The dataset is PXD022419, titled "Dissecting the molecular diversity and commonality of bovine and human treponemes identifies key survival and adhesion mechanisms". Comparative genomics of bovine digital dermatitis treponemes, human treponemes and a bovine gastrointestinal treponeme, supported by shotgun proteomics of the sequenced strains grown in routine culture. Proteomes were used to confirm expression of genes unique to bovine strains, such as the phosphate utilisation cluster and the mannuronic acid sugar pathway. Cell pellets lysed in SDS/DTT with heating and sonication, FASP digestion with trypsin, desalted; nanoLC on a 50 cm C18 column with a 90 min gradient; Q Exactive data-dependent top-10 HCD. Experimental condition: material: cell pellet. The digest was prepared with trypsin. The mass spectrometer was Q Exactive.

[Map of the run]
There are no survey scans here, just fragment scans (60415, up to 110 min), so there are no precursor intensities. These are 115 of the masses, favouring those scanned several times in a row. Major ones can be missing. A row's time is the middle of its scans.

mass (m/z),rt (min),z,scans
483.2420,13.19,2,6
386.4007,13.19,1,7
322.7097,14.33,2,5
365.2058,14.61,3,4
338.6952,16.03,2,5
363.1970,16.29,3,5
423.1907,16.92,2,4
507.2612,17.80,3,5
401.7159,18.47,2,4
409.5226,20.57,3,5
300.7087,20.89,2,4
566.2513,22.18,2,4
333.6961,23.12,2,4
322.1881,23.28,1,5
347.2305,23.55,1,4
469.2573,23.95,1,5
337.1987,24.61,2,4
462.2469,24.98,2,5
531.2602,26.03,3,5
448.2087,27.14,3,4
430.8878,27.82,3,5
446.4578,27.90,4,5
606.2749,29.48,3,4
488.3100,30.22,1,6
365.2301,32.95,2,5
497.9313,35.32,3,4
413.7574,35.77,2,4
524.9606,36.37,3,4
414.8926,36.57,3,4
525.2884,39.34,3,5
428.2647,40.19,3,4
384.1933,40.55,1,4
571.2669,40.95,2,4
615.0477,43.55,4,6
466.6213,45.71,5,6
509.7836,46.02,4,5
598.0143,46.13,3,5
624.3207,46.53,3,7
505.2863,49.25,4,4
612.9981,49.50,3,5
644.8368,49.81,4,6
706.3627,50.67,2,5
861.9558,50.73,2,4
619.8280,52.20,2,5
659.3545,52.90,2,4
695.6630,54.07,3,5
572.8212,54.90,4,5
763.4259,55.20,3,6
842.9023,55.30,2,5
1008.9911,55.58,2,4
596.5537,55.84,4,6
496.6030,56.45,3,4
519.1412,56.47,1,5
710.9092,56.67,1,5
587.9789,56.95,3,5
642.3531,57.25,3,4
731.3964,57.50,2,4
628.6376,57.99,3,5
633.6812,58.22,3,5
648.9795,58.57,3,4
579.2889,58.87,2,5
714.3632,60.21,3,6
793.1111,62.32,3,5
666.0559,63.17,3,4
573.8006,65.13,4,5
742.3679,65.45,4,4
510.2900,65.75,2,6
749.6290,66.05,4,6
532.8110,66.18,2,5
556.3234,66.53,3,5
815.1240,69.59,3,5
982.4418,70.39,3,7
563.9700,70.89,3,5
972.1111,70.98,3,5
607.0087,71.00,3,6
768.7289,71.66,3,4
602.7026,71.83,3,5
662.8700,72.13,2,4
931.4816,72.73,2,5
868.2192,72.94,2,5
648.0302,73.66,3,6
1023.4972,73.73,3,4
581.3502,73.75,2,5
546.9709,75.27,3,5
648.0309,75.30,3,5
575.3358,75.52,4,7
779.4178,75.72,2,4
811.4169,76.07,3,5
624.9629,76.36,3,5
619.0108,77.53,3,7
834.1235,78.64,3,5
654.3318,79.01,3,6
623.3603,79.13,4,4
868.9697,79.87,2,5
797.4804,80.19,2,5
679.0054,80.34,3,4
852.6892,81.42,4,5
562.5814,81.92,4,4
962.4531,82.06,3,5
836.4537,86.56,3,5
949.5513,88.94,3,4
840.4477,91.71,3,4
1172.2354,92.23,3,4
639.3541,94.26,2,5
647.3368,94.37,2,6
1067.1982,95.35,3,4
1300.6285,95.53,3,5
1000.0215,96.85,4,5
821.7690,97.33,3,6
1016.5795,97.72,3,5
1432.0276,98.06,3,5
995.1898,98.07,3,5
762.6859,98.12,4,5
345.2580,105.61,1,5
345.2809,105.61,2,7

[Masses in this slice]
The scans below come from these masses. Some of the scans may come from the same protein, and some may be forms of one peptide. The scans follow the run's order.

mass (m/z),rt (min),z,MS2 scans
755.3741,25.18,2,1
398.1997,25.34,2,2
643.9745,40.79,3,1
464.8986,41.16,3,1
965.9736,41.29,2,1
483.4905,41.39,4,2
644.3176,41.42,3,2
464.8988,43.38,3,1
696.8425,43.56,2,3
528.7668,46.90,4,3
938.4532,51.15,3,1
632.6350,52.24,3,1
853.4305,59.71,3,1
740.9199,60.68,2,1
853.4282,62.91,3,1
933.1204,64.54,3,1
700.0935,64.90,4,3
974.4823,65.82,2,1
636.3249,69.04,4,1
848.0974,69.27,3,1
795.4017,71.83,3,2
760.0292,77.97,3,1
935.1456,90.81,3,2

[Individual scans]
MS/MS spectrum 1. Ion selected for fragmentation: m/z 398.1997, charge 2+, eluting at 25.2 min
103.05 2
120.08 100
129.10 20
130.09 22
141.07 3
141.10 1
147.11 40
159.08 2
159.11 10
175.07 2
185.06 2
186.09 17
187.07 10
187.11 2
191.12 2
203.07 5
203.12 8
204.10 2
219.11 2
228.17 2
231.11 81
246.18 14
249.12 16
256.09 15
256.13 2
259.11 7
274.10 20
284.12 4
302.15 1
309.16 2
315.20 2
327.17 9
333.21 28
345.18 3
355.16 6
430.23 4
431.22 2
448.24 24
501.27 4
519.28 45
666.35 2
Peptide call: EFADSVK
How sure: near certain
Marked peaks: imm F at 120.08; y1-H2O at 129.10; y1-NH3 at 130.09; y1 at 147.11; internal AD-CO at 159.08; internal SV-CO at 159.11; internal DS-CO at 175.07; internal DS-H2O at 185.06; internal AD at 187.07; internal SV at 187.11; internal FA-CO at 191.12; internal DS at 203.07; internal FA at 219.11; y2-H2O at 228.17; y2 at 246.18; a2 at 249.12; internal ADS-H2O at 256.09; b2-H2O at 259.11; internal ADS at 274.10; y3-H2O at 315.20; y3 at 333.21; y4-H2O at 430.23; y4-NH3 at 431.22; y4 at 448.24; y5-H2O at 501.27; y5 at 519.28; y6 at 666.35

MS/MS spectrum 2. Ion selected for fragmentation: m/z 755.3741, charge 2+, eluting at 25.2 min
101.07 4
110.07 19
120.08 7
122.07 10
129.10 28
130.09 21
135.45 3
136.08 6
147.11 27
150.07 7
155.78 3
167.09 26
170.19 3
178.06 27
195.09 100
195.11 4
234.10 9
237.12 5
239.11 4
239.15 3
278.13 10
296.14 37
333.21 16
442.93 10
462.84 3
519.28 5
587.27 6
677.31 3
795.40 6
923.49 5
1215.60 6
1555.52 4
Against scan 1, the neutral mass is about 714.35 Da heavier. The peaks in common include that scan's y1, y3 and y5.
Peptide call: GHTYQKEFADSVK
How sure: near certain
Marked peaks: imm Q at 101.07; imm H at 110.07; imm F at 120.08; y1-H2O at 129.10; y1-NH3 at 130.09; imm Y at 136.08; y1 at 147.11; a2 at 167.09; b2 at 195.09; internal HT at 239.11; b3-H2O at 278.13; b3 at 296.14; y3 at 333.21; y5 at 519.28; y7 at 795.40; y8 at 923.49

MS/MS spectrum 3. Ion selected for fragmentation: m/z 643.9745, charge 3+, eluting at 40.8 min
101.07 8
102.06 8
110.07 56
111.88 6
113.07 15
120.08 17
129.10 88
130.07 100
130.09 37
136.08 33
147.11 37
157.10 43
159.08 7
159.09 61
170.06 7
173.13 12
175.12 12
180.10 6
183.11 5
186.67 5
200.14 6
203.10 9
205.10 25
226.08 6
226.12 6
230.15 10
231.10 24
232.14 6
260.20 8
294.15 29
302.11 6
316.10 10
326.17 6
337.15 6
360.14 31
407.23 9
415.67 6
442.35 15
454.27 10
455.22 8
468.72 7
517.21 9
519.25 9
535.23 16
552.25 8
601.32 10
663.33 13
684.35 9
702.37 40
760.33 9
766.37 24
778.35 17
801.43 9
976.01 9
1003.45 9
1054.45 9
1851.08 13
Peptide call: (pyro)-QNATHKDWTVTEELM(ox)K
How sure: near certain
Marked peaks: imm Q at 101.07; imm E at 102.06; imm H at 110.07; y1-H2O at 129.10; y1-NH3 at 130.09; y1 at 147.11; imm W at 159.09; b2 at 226.08; y2-CH4SO at 230.15; y2 at 294.15; internal TEE at 360.14; y3 at 407.23; y4-NH3 at 519.25; b5 at 535.23; y5-CH4SO at 601.32; b6 at 663.33; y6-CH4SO at 702.37; b7-H2O at 760.33; y6 at 766.37; b7 at 778.35

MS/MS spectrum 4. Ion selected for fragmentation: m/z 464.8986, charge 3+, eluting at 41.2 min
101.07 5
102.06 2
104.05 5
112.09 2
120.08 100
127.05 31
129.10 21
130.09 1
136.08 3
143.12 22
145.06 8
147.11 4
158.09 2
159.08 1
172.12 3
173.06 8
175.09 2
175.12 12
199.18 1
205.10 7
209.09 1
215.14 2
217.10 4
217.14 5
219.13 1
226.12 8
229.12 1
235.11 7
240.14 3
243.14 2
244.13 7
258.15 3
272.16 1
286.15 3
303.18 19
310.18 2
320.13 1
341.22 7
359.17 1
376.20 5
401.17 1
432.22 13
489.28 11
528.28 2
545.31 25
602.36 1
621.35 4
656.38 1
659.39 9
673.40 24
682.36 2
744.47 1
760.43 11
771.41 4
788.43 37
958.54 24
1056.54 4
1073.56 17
Peptide call: GDFDGIDKLEQR
How sure: near certain
Marked peaks: imm Q at 101.07; imm E at 102.06; imm R-NH3 at 112.09; imm F at 120.08; a2 at 145.06; y1-NH3 at 158.09; b2 at 173.06; y1 at 175.12; internal LE-CO at 215.14; internal ID at 229.12; internal LE at 243.14; internal DK at 244.13; y2 at 303.18; b3 at 320.13; internal DGID at 401.17; y3 at 432.22; y4-NH3 at 528.28; y4 at 545.31; y5-NH3 at 656.38; y5 at 673.40; y6-NH3 at 771.41; y6 at 788.43; y8 at 958.54; y9-NH3 at 1056.54; y9 at 1073.56
Apparently also in the isolation window: GITGILSNR [z=2] - b3 at 272.16; y3 at 376.20; y4 at 489.28; y5 at 602.36; y6 at 659.39; y7 at 760.43

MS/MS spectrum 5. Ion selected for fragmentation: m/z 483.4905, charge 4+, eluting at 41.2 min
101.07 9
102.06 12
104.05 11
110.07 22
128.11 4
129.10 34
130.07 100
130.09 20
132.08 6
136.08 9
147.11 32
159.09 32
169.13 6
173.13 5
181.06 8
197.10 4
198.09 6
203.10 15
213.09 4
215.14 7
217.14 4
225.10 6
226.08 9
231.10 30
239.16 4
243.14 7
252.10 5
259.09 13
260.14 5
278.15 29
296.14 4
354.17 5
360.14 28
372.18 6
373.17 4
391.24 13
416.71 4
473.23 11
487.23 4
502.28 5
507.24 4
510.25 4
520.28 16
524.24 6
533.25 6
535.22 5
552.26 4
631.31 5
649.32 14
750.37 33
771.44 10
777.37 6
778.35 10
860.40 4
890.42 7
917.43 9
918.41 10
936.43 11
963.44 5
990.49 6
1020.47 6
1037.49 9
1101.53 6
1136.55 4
Peptide call: QNATHKDWTVTEELMK
How sure: near certain
Marked peaks: a1 at 101.07; imm E at 102.06; imm M at 104.05; imm H at 110.07; y1-H2O at 129.10; y1-NH3 at 130.09; y1 at 147.11; imm W at 159.09; internal TE-CO at 203.10; internal TE-H2O at 213.09; internal EL-CO at 215.14; b2-H2O at 225.10; b2-NH3 at 226.08; internal TE at 231.10; internal EL at 243.14; internal EE at 259.09; y2-H2O at 260.14; y2 at 278.15; b3-H2O at 296.14; internal EEL-H2O at 354.17; internal TEE at 360.14; internal EEL at 372.18; y3 at 391.24; internal TEEL at 473.23; y4-H2O at 502.28; y4 at 520.28; b5-NH3 at 535.22; y5-H2O at 631.31; y5 at 649.32; y6 at 750.37; b7-H2O at 777.37; b7-NH3 at 778.35; b8-H2O at 963.44

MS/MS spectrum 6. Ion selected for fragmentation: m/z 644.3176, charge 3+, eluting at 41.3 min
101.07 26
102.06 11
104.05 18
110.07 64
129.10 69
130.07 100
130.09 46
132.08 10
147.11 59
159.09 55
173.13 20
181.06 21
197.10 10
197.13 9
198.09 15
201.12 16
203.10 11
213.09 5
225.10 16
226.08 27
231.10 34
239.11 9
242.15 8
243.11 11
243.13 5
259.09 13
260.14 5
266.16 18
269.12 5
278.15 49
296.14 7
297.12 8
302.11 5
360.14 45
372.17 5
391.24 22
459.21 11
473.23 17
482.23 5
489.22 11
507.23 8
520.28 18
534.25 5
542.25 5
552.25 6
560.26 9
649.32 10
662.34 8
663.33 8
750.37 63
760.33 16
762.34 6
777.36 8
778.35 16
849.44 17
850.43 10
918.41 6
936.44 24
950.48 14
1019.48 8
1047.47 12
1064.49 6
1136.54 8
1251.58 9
The same neutral mass as scan 5, at another charge and at about the same time. Recurring here: that scan's y1, y2, y3, y4, y5 and y6.
Peptide call: QNATHKDWTVTEELMK
How sure: near certain
Marked peaks: a1 at 101.07; imm E at 102.06; imm M at 104.05; imm H at 110.07; y1-H2O at 129.10; y1-NH3 at 130.09; y1 at 147.11; imm W at 159.09; internal TV-CO at 173.13; internal TV at 201.12; internal TE-CO at 203.10; internal TE-H2O at 213.09; b2-H2O at 225.10; b2-NH3 at 226.08; internal TE at 231.10; internal TH at 239.11; b2 at 243.11; internal EL at 243.13; internal EE at 259.09; y2-H2O at 260.14; internal HK at 266.16; y2 at 278.15; b3-H2O at 296.14; b3-NH3 at 297.12; internal DW at 302.11; internal TEE at 360.14; internal EEL at 372.17; y3 at 391.24; internal VTEE at 459.21; internal TEEL at 473.23; b8-H2O^2 at 482.23; y4 at 520.28; b5-H2O at 534.25; b5 at 552.25; y5 at 649.32; b6-H2O at 662.34; b6-NH3 at 663.33; y6 at 750.37; b13-NH3^2 at 762.34; b7-H2O at 777.36; b7-NH3 at 778.35; y7 at 849.44; y8 at 950.48; b9-H2O at 1064.49; y10 at 1251.58

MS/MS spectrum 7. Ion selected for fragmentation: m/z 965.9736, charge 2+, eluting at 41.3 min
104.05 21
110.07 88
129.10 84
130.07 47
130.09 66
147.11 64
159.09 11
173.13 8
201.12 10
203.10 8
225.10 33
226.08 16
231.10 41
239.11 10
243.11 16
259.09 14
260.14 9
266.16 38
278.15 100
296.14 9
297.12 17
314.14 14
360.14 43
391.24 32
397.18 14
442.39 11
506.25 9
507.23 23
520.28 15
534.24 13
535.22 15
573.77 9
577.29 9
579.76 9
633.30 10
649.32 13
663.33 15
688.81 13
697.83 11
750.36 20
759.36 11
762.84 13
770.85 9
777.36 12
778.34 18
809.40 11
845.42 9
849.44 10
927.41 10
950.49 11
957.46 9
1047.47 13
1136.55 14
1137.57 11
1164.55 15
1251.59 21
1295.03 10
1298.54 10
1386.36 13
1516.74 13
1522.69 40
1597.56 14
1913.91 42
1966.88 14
The same neutral mass as scan 5, in a different charge state and at about the same time. Shared peaks include that scan's y1, y2, y3, y4, y5 and y6.
Peptide call: QNATHKDWTVTEELMK
How sure: near certain
Marked peaks: imm M at 104.05; imm H at 110.07; y1-H2O at 129.10; y1-NH3 at 130.09; y1 at 147.11; imm W at 159.09; internal TV-CO at 173.13; internal TV at 201.12; internal TE-CO at 203.10; b2-H2O at 225.10; b2-NH3 at 226.08; internal TE at 231.10; internal TH at 239.11; b2 at 243.11; internal EE at 259.09; y2-H2O at 260.14; internal HK at 266.16; y2 at 278.15; b3-H2O at 296.14; b3-NH3 at 297.12; b3 at 314.14; internal TEE at 360.14; y3 at 391.24; b4-H2O at 397.18; y4 at 520.28; b5-H2O at 534.24; b5-NH3 at 535.22; b11-NH3^2 at 633.30; y5 at 649.32; b6-NH3 at 663.33; b12-NH3^2 at 697.83; y6 at 750.36; b13^2 at 770.85; b7-H2O at 777.36; b7-NH3 at 778.34; y13^2 at 809.40; y7 at 849.44; y8 at 950.49; precursor-NH3^2 at 957.46; y9 at 1136.55; b10-NH3 at 1164.55; y10 at 1251.59; y12 at 1516.74; b13-H2O at 1522.69

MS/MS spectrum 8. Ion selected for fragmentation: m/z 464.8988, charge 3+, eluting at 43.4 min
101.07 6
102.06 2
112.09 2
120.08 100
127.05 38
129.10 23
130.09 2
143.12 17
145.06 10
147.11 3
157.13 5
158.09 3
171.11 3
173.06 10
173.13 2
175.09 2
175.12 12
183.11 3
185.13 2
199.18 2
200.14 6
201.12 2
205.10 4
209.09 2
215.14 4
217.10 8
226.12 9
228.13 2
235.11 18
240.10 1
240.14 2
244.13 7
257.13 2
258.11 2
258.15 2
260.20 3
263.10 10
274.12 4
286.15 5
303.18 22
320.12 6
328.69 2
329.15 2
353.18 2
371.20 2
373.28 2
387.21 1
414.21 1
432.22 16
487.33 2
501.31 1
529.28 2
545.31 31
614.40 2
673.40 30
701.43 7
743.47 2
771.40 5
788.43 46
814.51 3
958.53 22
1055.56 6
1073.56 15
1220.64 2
Same precursor as scan 4, but 2 min later. Shared peaks include scan 4's y1, y2, y3, y4, y5, y6, y8 and y9.
Peptide call: GDFDGIDKLEQR
How sure: near certain
Marked peaks: imm Q at 101.07; imm E at 102.06; imm R-NH3 at 112.09; imm F at 120.08; internal GI-CO at 143.12; a2 at 145.06; y1-NH3 at 158.09; internal GI at 171.11; b2 at 173.06; y1 at 175.12; internal DF-CO at 235.11; internal EQ-H2O at 240.10; internal DK at 244.13; internal EQ at 258.11; internal DF at 263.10; y2-NH3 at 286.15; y2 at 303.18; b3 at 320.12; y5-NH3^2 at 328.69; internal LEQ-H2O at 353.18; internal LEQ at 371.20; y3-H2O at 414.21; y3 at 432.22; y4 at 545.31; y5 at 673.40; y6-NH3 at 771.40; y6 at 788.43; y8 at 958.53; y9-H2O at 1055.56; y9 at 1073.56; y10 at 1220.64

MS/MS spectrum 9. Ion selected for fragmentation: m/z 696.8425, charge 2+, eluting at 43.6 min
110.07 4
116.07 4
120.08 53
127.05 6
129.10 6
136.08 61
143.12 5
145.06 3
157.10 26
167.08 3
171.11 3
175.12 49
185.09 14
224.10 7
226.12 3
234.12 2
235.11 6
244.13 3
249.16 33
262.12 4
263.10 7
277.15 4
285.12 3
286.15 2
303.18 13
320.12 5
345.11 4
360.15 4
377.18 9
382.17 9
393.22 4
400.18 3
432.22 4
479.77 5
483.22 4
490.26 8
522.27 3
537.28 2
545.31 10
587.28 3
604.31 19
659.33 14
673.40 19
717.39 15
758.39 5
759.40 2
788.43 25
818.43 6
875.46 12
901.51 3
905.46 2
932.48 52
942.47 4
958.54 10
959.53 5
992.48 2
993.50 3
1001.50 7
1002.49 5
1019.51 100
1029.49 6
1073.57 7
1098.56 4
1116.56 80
Same neutral mass as scan 4, at another charge, but 2 min later. The peaks in common include that scan's y1, y2, y3, y4, y5, y6, y8 and y9.
Peptide call: GDFDGIDKLEQR
How sure: near certain
Marked peaks: imm F at 120.08; a2 at 145.06; y1 at 175.12; y2-NH3 at 286.15; y2 at 303.18; b3 at 320.12; y3 at 432.22; y8^2 at 479.77; y9^2 at 537.28; y4 at 545.31; y11-H2O^2 at 659.33; y5 at 673.40; y6 at 788.43; y7 at 901.51; y8 at 958.54; y9 at 1073.57
Apparently also in the isolation window: YLPSGGTINISDR [z=2] - b2 at 277.15; y3 at 377.18; y4 at 490.26; y5 at 604.31; y6 at 717.39; y7 at 818.43; y8 at 875.46; y9 at 932.48; y10 at 1019.51; y11 at 1116.56

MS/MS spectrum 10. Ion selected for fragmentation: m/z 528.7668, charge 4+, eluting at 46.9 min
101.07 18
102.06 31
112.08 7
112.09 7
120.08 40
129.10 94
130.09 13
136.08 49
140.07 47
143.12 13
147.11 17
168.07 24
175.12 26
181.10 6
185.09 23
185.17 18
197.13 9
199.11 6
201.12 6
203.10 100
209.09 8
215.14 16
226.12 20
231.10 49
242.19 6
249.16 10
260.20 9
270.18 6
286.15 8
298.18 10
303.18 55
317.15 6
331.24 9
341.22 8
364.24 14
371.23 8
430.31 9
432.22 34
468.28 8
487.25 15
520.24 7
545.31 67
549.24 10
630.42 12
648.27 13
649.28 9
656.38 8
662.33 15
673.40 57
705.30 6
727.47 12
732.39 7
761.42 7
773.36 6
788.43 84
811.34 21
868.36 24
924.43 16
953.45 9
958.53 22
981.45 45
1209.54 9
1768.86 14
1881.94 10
Against scan 8, the neutral mass is about 719.36 Da heavier. The peaks in common include that scan's y1, y2, y3, y4, y5, y6 and y8.
Peptide call: TELYGRGDFDGIDKLEQR
How sure: near certain
Marked peaks: imm Q at 101.07; imm E at 102.06; imm R-NH3 at 112.09; imm F at 120.08; imm Y at 136.08; y1 at 175.12; a2 at 203.10; b2 at 231.10; internal KL at 242.19; y2-NH3 at 286.15; y2 at 303.18; internal KLE at 371.23; y3 at 432.22; b9^2 at 520.24; y4 at 545.31; y5-NH3 at 656.38; y5 at 673.40; y6 at 788.43; y8 at 958.53; y15 at 1768.86; y16 at 1881.94

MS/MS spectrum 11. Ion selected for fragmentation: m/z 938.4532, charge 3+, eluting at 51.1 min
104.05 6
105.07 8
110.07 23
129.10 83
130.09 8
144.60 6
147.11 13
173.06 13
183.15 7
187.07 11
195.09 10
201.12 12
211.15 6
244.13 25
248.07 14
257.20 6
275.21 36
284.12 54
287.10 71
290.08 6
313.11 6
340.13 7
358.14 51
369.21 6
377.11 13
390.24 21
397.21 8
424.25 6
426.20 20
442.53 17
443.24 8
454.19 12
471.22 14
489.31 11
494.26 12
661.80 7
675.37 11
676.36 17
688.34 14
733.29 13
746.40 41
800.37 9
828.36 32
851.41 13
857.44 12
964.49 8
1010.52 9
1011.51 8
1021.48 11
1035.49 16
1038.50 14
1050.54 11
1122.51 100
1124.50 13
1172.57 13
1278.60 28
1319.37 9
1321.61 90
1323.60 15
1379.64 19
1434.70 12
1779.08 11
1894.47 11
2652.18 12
Peptide call: N(deam)GNALYGHPLPADITGVSC(cam)EAGEVDKK
How sure: very likely
Marked peaks: imm H at 110.07; y1-H2O at 129.10; y1-NH3 at 130.09; y1 at 147.11; b2 at 173.06; internal PL-CO at 183.15; internal AD at 187.07; internal GH at 195.09; internal PL at 211.15; internal DK at 244.13; internal SC(cam) at 248.07; y2-H2O at 257.20; y2 at 275.21; internal PAD at 284.12; b3 at 287.10; internal C(cam)E at 290.08; b4-H2O at 340.13; b4 at 358.14; y3 at 390.24; internal LPAD at 397.21; b5-NH3 at 454.19; b5 at 471.22; y4 at 489.31; internal PLPAD at 494.26; y6 at 675.37; y7 at 746.40; a8 at 800.37; b8 at 828.36; y8-H2O at 857.44; b10-NH3 at 1021.48; y9 at 1035.49; b10 at 1038.50; y10 at 1122.51; y12 at 1278.60; b13 at 1321.61; y13 at 1379.64; b14 at 1434.70

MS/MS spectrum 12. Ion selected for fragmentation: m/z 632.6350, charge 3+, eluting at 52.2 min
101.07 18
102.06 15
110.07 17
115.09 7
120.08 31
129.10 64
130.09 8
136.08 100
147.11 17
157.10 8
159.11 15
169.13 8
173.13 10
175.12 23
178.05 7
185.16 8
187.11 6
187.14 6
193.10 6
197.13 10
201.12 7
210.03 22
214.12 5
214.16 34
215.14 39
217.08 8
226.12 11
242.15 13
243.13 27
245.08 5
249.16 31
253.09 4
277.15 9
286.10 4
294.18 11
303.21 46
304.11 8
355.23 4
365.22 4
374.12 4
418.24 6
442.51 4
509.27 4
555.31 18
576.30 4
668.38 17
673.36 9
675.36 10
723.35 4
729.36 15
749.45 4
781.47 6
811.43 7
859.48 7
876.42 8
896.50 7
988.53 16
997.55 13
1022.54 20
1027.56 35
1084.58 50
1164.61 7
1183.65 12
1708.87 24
Peptide call: KYGGSFTISNSMEEAFK
How sure: toss-up
Marked peaks: imm E at 102.06; imm F at 120.08; y1-H2O at 129.10; y1-NH3 at 130.09; imm Y at 136.08; y1 at 147.11; y2-NH3 at 277.15; y2 at 294.18; y3 at 365.22; b7-H2O at 723.35

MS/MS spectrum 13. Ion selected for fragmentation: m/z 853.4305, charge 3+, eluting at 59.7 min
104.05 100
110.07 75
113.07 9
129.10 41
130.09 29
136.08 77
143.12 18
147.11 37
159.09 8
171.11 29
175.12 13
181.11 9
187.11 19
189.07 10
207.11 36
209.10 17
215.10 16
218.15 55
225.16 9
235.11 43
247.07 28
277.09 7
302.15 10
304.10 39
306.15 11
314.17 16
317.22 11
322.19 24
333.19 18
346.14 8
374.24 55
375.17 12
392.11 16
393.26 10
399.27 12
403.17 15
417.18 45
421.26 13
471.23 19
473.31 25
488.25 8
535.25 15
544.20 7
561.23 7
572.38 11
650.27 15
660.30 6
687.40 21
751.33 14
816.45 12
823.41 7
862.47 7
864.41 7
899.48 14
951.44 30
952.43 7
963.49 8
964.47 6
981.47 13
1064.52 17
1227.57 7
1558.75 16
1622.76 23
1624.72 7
Peptide call: LGMDVVLAHPEGYNVM(ox)EDVVGVAK
How sure: near certain
Marked peaks: imm M at 104.05; imm H at 110.07; y1-H2O at 129.10; y1-NH3 at 130.09; imm Y at 136.08; a2 at 143.12; y1 at 147.11; b2 at 171.11; internal AH-CO at 181.11; internal DV-CO at 187.11; internal GM at 189.07; internal AH at 209.10; internal DV at 215.10; y2 at 218.15; internal MD at 247.07; internal M(ox)E at 277.09; b3 at 302.15; internal GMD at 304.10; internal DVV at 314.17; y3 at 317.22; internal LAH at 322.19; internal MDV at 346.14; y4 at 374.24; internal M(ox)ED at 392.11; internal GMDV at 403.17; b4 at 417.18; internal VLAH at 421.26; y5 at 473.31; internal PEGYN at 561.23; y6 at 572.38; internal PEGYNV at 660.30; y7 at 687.40; y8 at 816.45; y9-CH4SO at 899.48; y9 at 963.49; y15 at 1622.76

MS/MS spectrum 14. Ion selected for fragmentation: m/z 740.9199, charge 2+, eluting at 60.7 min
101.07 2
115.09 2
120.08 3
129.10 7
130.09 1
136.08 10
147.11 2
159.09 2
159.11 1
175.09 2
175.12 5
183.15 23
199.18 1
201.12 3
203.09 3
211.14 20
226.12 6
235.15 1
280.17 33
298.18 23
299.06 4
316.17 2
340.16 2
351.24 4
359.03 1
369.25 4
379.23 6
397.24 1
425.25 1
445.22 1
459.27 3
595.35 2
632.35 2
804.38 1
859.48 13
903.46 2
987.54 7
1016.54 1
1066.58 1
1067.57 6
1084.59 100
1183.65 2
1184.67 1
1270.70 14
Peptide call: PLSVPQGGIGLWTR
How sure: near certain
Marked peaks: imm Q at 101.07; imm W at 159.09; y1 at 175.12; a2 at 183.15; internal LS at 201.12; b2 at 211.14; internal PQ at 226.12; b3-H2O at 280.17; b3 at 298.18; internal PQGG at 340.16; a4 at 369.25; b4-H2O at 379.23; b4 at 397.24; y3-NH3 at 445.22; y5 at 632.35; y8 at 859.48; y9 at 987.54; y10-H2O at 1066.58; y10-NH3 at 1067.57; y10 at 1084.59; y11 at 1183.65; y12 at 1270.70

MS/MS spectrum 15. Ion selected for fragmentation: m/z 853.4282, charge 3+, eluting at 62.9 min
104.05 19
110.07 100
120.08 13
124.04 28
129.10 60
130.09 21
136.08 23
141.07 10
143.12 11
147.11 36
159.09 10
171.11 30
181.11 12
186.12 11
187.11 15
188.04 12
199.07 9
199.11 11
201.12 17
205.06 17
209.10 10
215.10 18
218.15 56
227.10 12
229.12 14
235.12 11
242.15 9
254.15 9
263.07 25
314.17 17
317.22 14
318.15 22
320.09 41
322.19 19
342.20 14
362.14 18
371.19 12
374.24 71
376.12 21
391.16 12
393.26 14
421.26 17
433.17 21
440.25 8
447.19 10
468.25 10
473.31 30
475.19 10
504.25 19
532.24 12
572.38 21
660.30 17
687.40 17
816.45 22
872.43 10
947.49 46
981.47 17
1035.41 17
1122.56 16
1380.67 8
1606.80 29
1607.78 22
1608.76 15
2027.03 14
Same precursor as scan 13, but 3 min later. A modification may sit on another residue here, which would move the fragments between the two sites. Shared peaks include that scan's y1, y2, y3, y4, y5, y6, y7 and y8.
Peptide call: LGM(ox)DVVLAHPEGYNVMEDVVGVAK
How sure: near certain
Marked peaks: imm M at 104.05; imm H at 110.07; y1-H2O at 129.10; y1-NH3 at 130.09; imm Y at 136.08; a2 at 143.12; y1 at 147.11; b2 at 171.11; internal AH-CO at 181.11; internal DV-CO at 187.11; internal PE-CO at 199.11; y2-NH3 at 201.12; internal GM(ox) at 205.06; internal AH at 209.10; internal DV at 215.10; y2 at 218.15; internal PE at 227.10; internal HP at 235.12; b3-CH4SO at 254.15; internal M(ox)D at 263.07; internal DVV at 314.17; y3 at 317.22; b3 at 318.15; internal GM(ox)D at 320.09; internal LAH at 322.19; internal M(ox)DV at 362.14; internal DVVG at 371.19; y4 at 374.24; internal MED at 376.12; internal VLAH at 421.26; b4 at 433.17; internal PEGY at 447.19; b5-CH4SO at 468.25; y5 at 473.31; internal VMED at 475.19; b5 at 532.24; y6 at 572.38; internal PEGYNV at 660.30; y7 at 687.40; y8 at 816.45; y9 at 947.49; y19 at 2027.03

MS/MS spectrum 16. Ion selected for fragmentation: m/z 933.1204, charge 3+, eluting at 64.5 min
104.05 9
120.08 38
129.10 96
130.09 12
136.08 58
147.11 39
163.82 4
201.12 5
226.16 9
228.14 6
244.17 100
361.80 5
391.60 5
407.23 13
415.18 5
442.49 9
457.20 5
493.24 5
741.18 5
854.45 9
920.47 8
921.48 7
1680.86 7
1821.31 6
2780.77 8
Peptide call: KYGGSFTISNSMEEAFKDADIVYPK
How sure: very likely
Marked peaks: imm M at 104.05; imm F at 120.08; y1-H2O at 129.10; y1-NH3 at 130.09; imm Y at 136.08; y1 at 147.11; internal IS at 201.12; y2-H2O at 226.16; y2 at 244.17; y3 at 407.23; internal DADI at 415.18; b5 at 493.24; b8 at 854.45; y8 at 920.47

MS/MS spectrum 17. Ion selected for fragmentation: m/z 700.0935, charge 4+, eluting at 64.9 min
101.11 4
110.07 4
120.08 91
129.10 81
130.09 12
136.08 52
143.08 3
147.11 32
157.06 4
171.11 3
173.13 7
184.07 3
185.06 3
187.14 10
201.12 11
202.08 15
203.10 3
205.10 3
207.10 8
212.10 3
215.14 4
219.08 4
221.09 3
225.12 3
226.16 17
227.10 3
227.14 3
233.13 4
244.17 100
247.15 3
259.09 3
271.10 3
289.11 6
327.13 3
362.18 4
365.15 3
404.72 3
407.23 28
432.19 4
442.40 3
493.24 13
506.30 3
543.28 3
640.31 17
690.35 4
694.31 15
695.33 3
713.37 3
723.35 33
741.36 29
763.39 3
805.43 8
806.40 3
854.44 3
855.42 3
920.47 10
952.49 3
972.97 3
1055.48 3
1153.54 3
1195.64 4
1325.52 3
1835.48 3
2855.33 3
Same neutral mass as scan 16, at another charge and at about the same time. Recurring here: that scan's b5, b8, y1, y2, y3 and y8.
Peptide call: KYGGSFTISNSMEEAFKDADIVYPK
How sure: very likely
Marked peaks: a1 at 101.11; imm F at 120.08; y1-H2O at 129.10; y1-NH3 at 130.09; imm Y at 136.08; y1 at 147.11; internal IS-CO at 173.13; internal SN-H2O at 184.07; internal TI-CO at 187.14; internal IS at 201.12; internal SN at 202.08; internal TI at 215.14; internal SM at 219.08; internal YG at 221.09; y2-H2O at 226.16; y2-NH3 at 227.14; y2 at 244.17; internal EE at 259.09; internal SNS-H2O at 271.10; internal SNS at 289.11; b7-H2O^2 at 362.18; internal YGGS at 365.15; y3 at 407.23; b5 at 493.24; y4 at 506.30; b6 at 640.31; b7-H2O at 723.35; b7 at 741.36; b8 at 854.44; y8 at 920.47; y10 at 1195.64

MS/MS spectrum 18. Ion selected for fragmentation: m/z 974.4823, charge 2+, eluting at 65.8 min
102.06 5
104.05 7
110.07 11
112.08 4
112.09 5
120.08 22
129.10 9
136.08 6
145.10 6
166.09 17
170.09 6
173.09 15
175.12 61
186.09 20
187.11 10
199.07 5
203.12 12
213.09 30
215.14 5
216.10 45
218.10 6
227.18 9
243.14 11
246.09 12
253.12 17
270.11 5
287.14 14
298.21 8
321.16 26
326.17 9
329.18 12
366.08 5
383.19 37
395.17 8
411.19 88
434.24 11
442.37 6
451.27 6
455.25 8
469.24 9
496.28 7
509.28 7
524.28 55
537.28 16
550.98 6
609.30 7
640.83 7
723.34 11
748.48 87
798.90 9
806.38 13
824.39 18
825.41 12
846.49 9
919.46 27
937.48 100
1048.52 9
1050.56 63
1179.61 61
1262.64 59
Peptide call: SQIAHGETLLETANMVSF
How sure: near certain
Marked peaks: imm E at 102.06; imm M at 104.05; imm H at 110.07; imm F at 120.08; internal TA-CO at 145.10; y1 at 166.09; internal TA at 173.09; internal AN at 186.09; internal VS at 187.11; b2-NH3 at 199.07; internal TL at 215.14; b2 at 216.10; internal NM-CO at 218.10; internal LL at 227.18; internal LE at 243.14; internal NM at 246.09; y2 at 253.12; internal TAN at 287.14; b3 at 329.18; b4-NH3 at 383.19; internal AHGE at 395.17; b9^2 at 469.24; b5 at 537.28; b12^2 at 640.83; b7 at 723.34; b15^2 at 798.90; b8-H2O at 806.38; b8 at 824.39; b9-H2O at 919.46; b9 at 937.48; b10 at 1050.56; b11 at 1179.61; b12-H2O at 1262.64

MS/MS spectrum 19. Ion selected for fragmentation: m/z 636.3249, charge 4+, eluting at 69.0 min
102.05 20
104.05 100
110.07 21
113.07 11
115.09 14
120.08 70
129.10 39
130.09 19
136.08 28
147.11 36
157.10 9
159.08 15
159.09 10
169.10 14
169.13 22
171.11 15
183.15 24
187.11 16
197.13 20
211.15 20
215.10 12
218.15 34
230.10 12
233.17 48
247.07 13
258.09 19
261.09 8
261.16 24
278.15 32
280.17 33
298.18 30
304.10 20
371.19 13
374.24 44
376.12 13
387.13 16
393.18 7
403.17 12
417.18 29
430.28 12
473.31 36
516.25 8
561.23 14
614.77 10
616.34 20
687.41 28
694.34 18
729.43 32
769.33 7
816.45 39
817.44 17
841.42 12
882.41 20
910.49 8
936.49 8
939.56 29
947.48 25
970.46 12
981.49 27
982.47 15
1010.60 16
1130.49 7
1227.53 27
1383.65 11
Against scan 15, the neutral mass is about 15.99 Da lighter. Shared peaks include that scan's b2, y1, y2, y4, y5, y7, y8 and y9. Shifted by that mass: scan 15's b4 to 417.18, b5 to 516.25.
Peptide call: LGMDVVLAHPEGYNVMEDVVGVAK
How sure: very likely
Marked peaks: imm E at 102.05; imm M at 104.05; imm H at 110.07; y1-H2O at 129.10; y1-NH3 at 130.09; imm Y at 136.08; y1 at 147.11; b2 at 171.11; y2 at 218.15; internal GMD at 304.10; y4 at 374.24; internal MED at 376.12; internal GMDV at 403.17; b4 at 417.18; y5 at 473.31; b5 at 516.25; internal PEGYN at 561.23; y7 at 687.41; y8 at 816.45; b9 at 936.49; y9 at 947.48
Apparently also in the isolation window: TGLPVTLPC(cam)EFSTLDMK [z=3] - b2 at 159.08; y2 at 278.15; y3 at 393.18; y6 at 694.34; y7 at 841.42; y8 at 970.46; y9 at 1130.49

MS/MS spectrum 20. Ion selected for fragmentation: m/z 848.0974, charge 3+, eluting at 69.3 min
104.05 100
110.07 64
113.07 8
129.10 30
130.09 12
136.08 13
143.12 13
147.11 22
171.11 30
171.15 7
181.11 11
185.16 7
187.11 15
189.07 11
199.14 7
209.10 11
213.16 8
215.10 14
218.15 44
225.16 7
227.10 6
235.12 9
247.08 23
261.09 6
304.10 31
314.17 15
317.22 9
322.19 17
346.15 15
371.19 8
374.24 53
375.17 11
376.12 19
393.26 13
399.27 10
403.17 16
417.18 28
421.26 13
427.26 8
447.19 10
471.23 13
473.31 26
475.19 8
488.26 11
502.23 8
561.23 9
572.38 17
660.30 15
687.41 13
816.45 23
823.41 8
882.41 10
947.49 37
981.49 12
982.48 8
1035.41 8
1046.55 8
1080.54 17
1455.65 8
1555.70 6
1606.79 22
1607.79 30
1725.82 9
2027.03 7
The same neutral mass as scan 19, at another charge and at about the same time. Recurring here: that scan's b4, y1, y2, y4, y5, y7, y8 and y9.
Peptide call: LGMDVVLAHPEGYNVMEDVVGVAK
How sure: near certain
Marked peaks: imm M at 104.05; imm H at 110.07; y1-H2O at 129.10; y1-NH3 at 130.09; imm Y at 136.08; a2 at 143.12; y1 at 147.11; b2 at 171.11; internal VV-CO at 171.15; internal AH-CO at 181.11; internal VL-CO at 185.16; internal DV-CO at 187.11; internal GM at 189.07; internal VV at 199.14; internal AH at 209.10; internal VL at 213.16; internal DV at 215.10; y2 at 218.15; internal PE at 227.10; internal HP at 235.12; internal MD at 247.08; internal ME at 261.09; internal GMD at 304.10; internal DVV at 314.17; y3 at 317.22; internal LAH at 322.19; y4 at 374.24; internal MED at 376.12; internal GMDV at 403.17; b4 at 417.18; internal VLAH at 421.26; internal PEGY at 447.19; y5 at 473.31; internal VMED at 475.19; internal PEGYN at 561.23; y6 at 572.38; internal PEGYNV at 660.30; y7 at 687.41; y8 at 816.45; y9 at 947.49; y10 at 1046.55; y15 at 1606.79; y15+i at 1607.79; y16-H2O at 1725.82; y19 at 2027.03

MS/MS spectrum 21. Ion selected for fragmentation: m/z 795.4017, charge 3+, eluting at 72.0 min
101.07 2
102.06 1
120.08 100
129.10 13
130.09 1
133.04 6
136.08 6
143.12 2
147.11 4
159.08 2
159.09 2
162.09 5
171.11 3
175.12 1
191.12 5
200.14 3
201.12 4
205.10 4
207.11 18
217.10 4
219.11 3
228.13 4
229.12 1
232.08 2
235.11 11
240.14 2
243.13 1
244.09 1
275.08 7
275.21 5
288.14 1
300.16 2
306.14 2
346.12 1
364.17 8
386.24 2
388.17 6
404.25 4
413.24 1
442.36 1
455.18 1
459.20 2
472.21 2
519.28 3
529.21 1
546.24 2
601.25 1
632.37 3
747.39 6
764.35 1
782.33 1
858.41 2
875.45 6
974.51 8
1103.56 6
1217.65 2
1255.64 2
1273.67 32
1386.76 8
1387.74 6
Peptide call: FSFASAC(cam)NLLGLEVQDLDEKK
How sure: near certain
Marked peaks: imm Q at 101.07; imm E at 102.06; imm F at 120.08; y1-H2O at 129.10; y1-NH3 at 130.09; imm C(cam) at 133.04; internal LG-CO at 143.12; y1 at 147.11; internal AS at 159.08; internal LG at 171.11; internal FA-CO at 191.12; internal NL-CO at 200.14; internal EV-CO at 201.12; a2 at 207.11; b2-H2O at 217.10; internal FA at 219.11; internal NL at 228.13; internal EV at 229.12; internal AC(cam) at 232.08; b2 at 235.11; internal LE at 243.13; internal QD at 244.09; internal C(cam)N at 275.08; y2 at 275.21; internal SFA-H2O at 288.14; internal GLE at 300.16; internal SFA at 306.14; internal AC(cam)N at 346.12; b3-H2O at 364.17; y3-H2O at 386.24; internal C(cam)NL at 388.17; y3 at 404.25; internal AC(cam)NL at 459.20; internal EVQD at 472.21; y4 at 519.28; y5 at 632.37; y6 at 747.39; y7-NH3 at 858.41; y7 at 875.45; y9 at 1103.56; y11-H2O at 1255.64; y11 at 1273.67

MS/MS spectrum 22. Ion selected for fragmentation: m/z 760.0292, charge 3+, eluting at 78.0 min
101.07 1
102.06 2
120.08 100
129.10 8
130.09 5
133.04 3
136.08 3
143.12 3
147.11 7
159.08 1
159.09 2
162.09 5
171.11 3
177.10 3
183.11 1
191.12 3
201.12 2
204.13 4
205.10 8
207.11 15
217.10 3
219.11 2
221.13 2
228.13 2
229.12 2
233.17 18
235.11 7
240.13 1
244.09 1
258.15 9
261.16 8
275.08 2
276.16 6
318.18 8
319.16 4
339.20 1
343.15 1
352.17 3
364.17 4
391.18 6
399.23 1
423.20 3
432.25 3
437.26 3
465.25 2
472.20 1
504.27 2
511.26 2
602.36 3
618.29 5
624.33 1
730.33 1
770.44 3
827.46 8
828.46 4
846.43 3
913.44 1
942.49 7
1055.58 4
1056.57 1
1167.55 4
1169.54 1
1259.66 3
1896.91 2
Peptide call: FSFASAC(cam)NLLGLEVQDLDEK and a sodium ion in place of a proton (+21.982 Da), position not fixed by the fragments
How sure: toss-up
Marked peaks: imm Q at 101.07; imm E at 102.06; imm F at 120.08; y1-H2O at 129.10; y1-NH3 at 130.09; imm C(cam) at 133.04; internal LG-CO at 143.12; y1 at 147.11; internal AS at 159.08; internal LG at 171.11; internal FA-CO at 191.12; internal DL-CO at 201.12; a2 at 207.11; b2-H2O at 217.10; internal FA at 219.11; internal NL at 228.13; internal DL at 229.12; b2 at 235.11; internal QD at 244.09; y2-H2O at 258.15; internal C(cam)N at 275.08; y2 at 276.16; b3-H2O at 364.17; y3 at 391.18; y4 at 504.27; y6-NH3 at 730.33; y7 at 846.43; y16^2 at 913.44; y10 at 1167.55; y17 at 1896.91

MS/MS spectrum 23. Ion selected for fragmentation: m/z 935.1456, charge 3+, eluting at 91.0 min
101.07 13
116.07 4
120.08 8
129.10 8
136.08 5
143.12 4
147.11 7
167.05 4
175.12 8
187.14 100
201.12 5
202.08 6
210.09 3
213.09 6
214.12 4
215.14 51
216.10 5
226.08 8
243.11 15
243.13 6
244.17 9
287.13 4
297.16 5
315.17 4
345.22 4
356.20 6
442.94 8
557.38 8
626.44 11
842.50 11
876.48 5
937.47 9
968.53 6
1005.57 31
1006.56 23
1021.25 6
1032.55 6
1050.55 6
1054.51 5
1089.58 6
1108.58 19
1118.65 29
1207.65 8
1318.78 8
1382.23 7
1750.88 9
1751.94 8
Against scan 18, the neutral mass is about 855.46 Da heavier. Recurring here: scan 18's b2, b9 and b10. Moved by the same mass: that scan's y2 to 1108.58 (y10 here).
Peptide call: SQIAHGETLLETANMVSFMADVIGIR
How sure: very likely
Marked peaks: imm Q at 101.07; imm F at 120.08; y1 at 175.12; b2 at 216.10; y3 at 345.22; y5 at 557.38; b9 at 937.47; b10-H2O at 1032.55; b10 at 1050.55; y10 at 1108.58; y11 at 1207.65

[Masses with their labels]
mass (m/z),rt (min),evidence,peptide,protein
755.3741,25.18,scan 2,GHTYQKEFADSVK,ygeW
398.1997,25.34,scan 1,EFADSVK,ygeW
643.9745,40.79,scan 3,(pyro)-QNATHKDWTVTEELM(ox)K,ygeW
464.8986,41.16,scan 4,GDFDGIDKLEQR,ygeW
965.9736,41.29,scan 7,QNATHKDWTVTEELMK,ygeW
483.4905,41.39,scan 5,QNATHKDWTVTEELMK,ygeW
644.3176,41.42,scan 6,QNATHKDWTVTEELMK,ygeW
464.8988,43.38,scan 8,GDFDGIDKLEQR,ygeW
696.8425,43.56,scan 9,GDFDGIDKLEQR,ygeW
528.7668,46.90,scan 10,TELYGRGDFDGIDKLEQR,ygeW
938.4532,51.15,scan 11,N(deam)GNALYGHPLPADITGVSC(cam)EAGEVDKK,ygeW
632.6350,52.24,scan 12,KYGGSFTISNSMEEAFK (uncertain),"ygeW, if the peptide is right"
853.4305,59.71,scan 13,LGMDVVLAHPEGYNVM(ox)EDVVGVAK,ygeW
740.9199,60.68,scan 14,PLSVPQGGIGLWTR,ygeW
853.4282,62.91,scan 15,LGM(ox)DVVLAHPEGYNVMEDVVGVAK,ygeW
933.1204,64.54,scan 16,KYGGSFTISNSMEEAFKDADIVYPK,ygeW
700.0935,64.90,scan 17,KYGGSFTISNSMEEAFKDADIVYPK,ygeW
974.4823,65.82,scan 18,SQIAHGETLLETANMVSF,ygeW
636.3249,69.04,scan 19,LGMDVVLAHPEGYNVMEDVVGVAK,ygeW
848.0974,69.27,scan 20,LGMDVVLAHPEGYNVMEDVVGVAK,ygeW
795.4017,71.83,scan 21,FSFASAC(cam)NLLGLEVQDLDEKK,ygeW
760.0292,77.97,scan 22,"FSFASAC(cam)NLLGLEVQDLDEK, carrying a sodium ion in place of a proton (+21.982 Da) at an undetermined site (only a guess)","ygeW, if the peptide is right"
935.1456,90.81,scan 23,SQIAHGETLLETANMVSFMADVIGIR,ygeW

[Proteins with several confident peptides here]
- Scans 1, 2, 3, 4, 5, 6, 7, 8, 9, 10, 11, 13, 14, 15, 16, 17, 18, 19, 20, 21 and 23: 12 peptides of Knotted carbamoyltransferase YgeW (ygeW, A0A0B7GWW4, Treponema phagedenis). These scans cover residues 75-121, 129-141, 203-240, 245-269, 281-298, 302-317 and 321-347 of its 397 residues. Scans 12 and 22 may belong here too.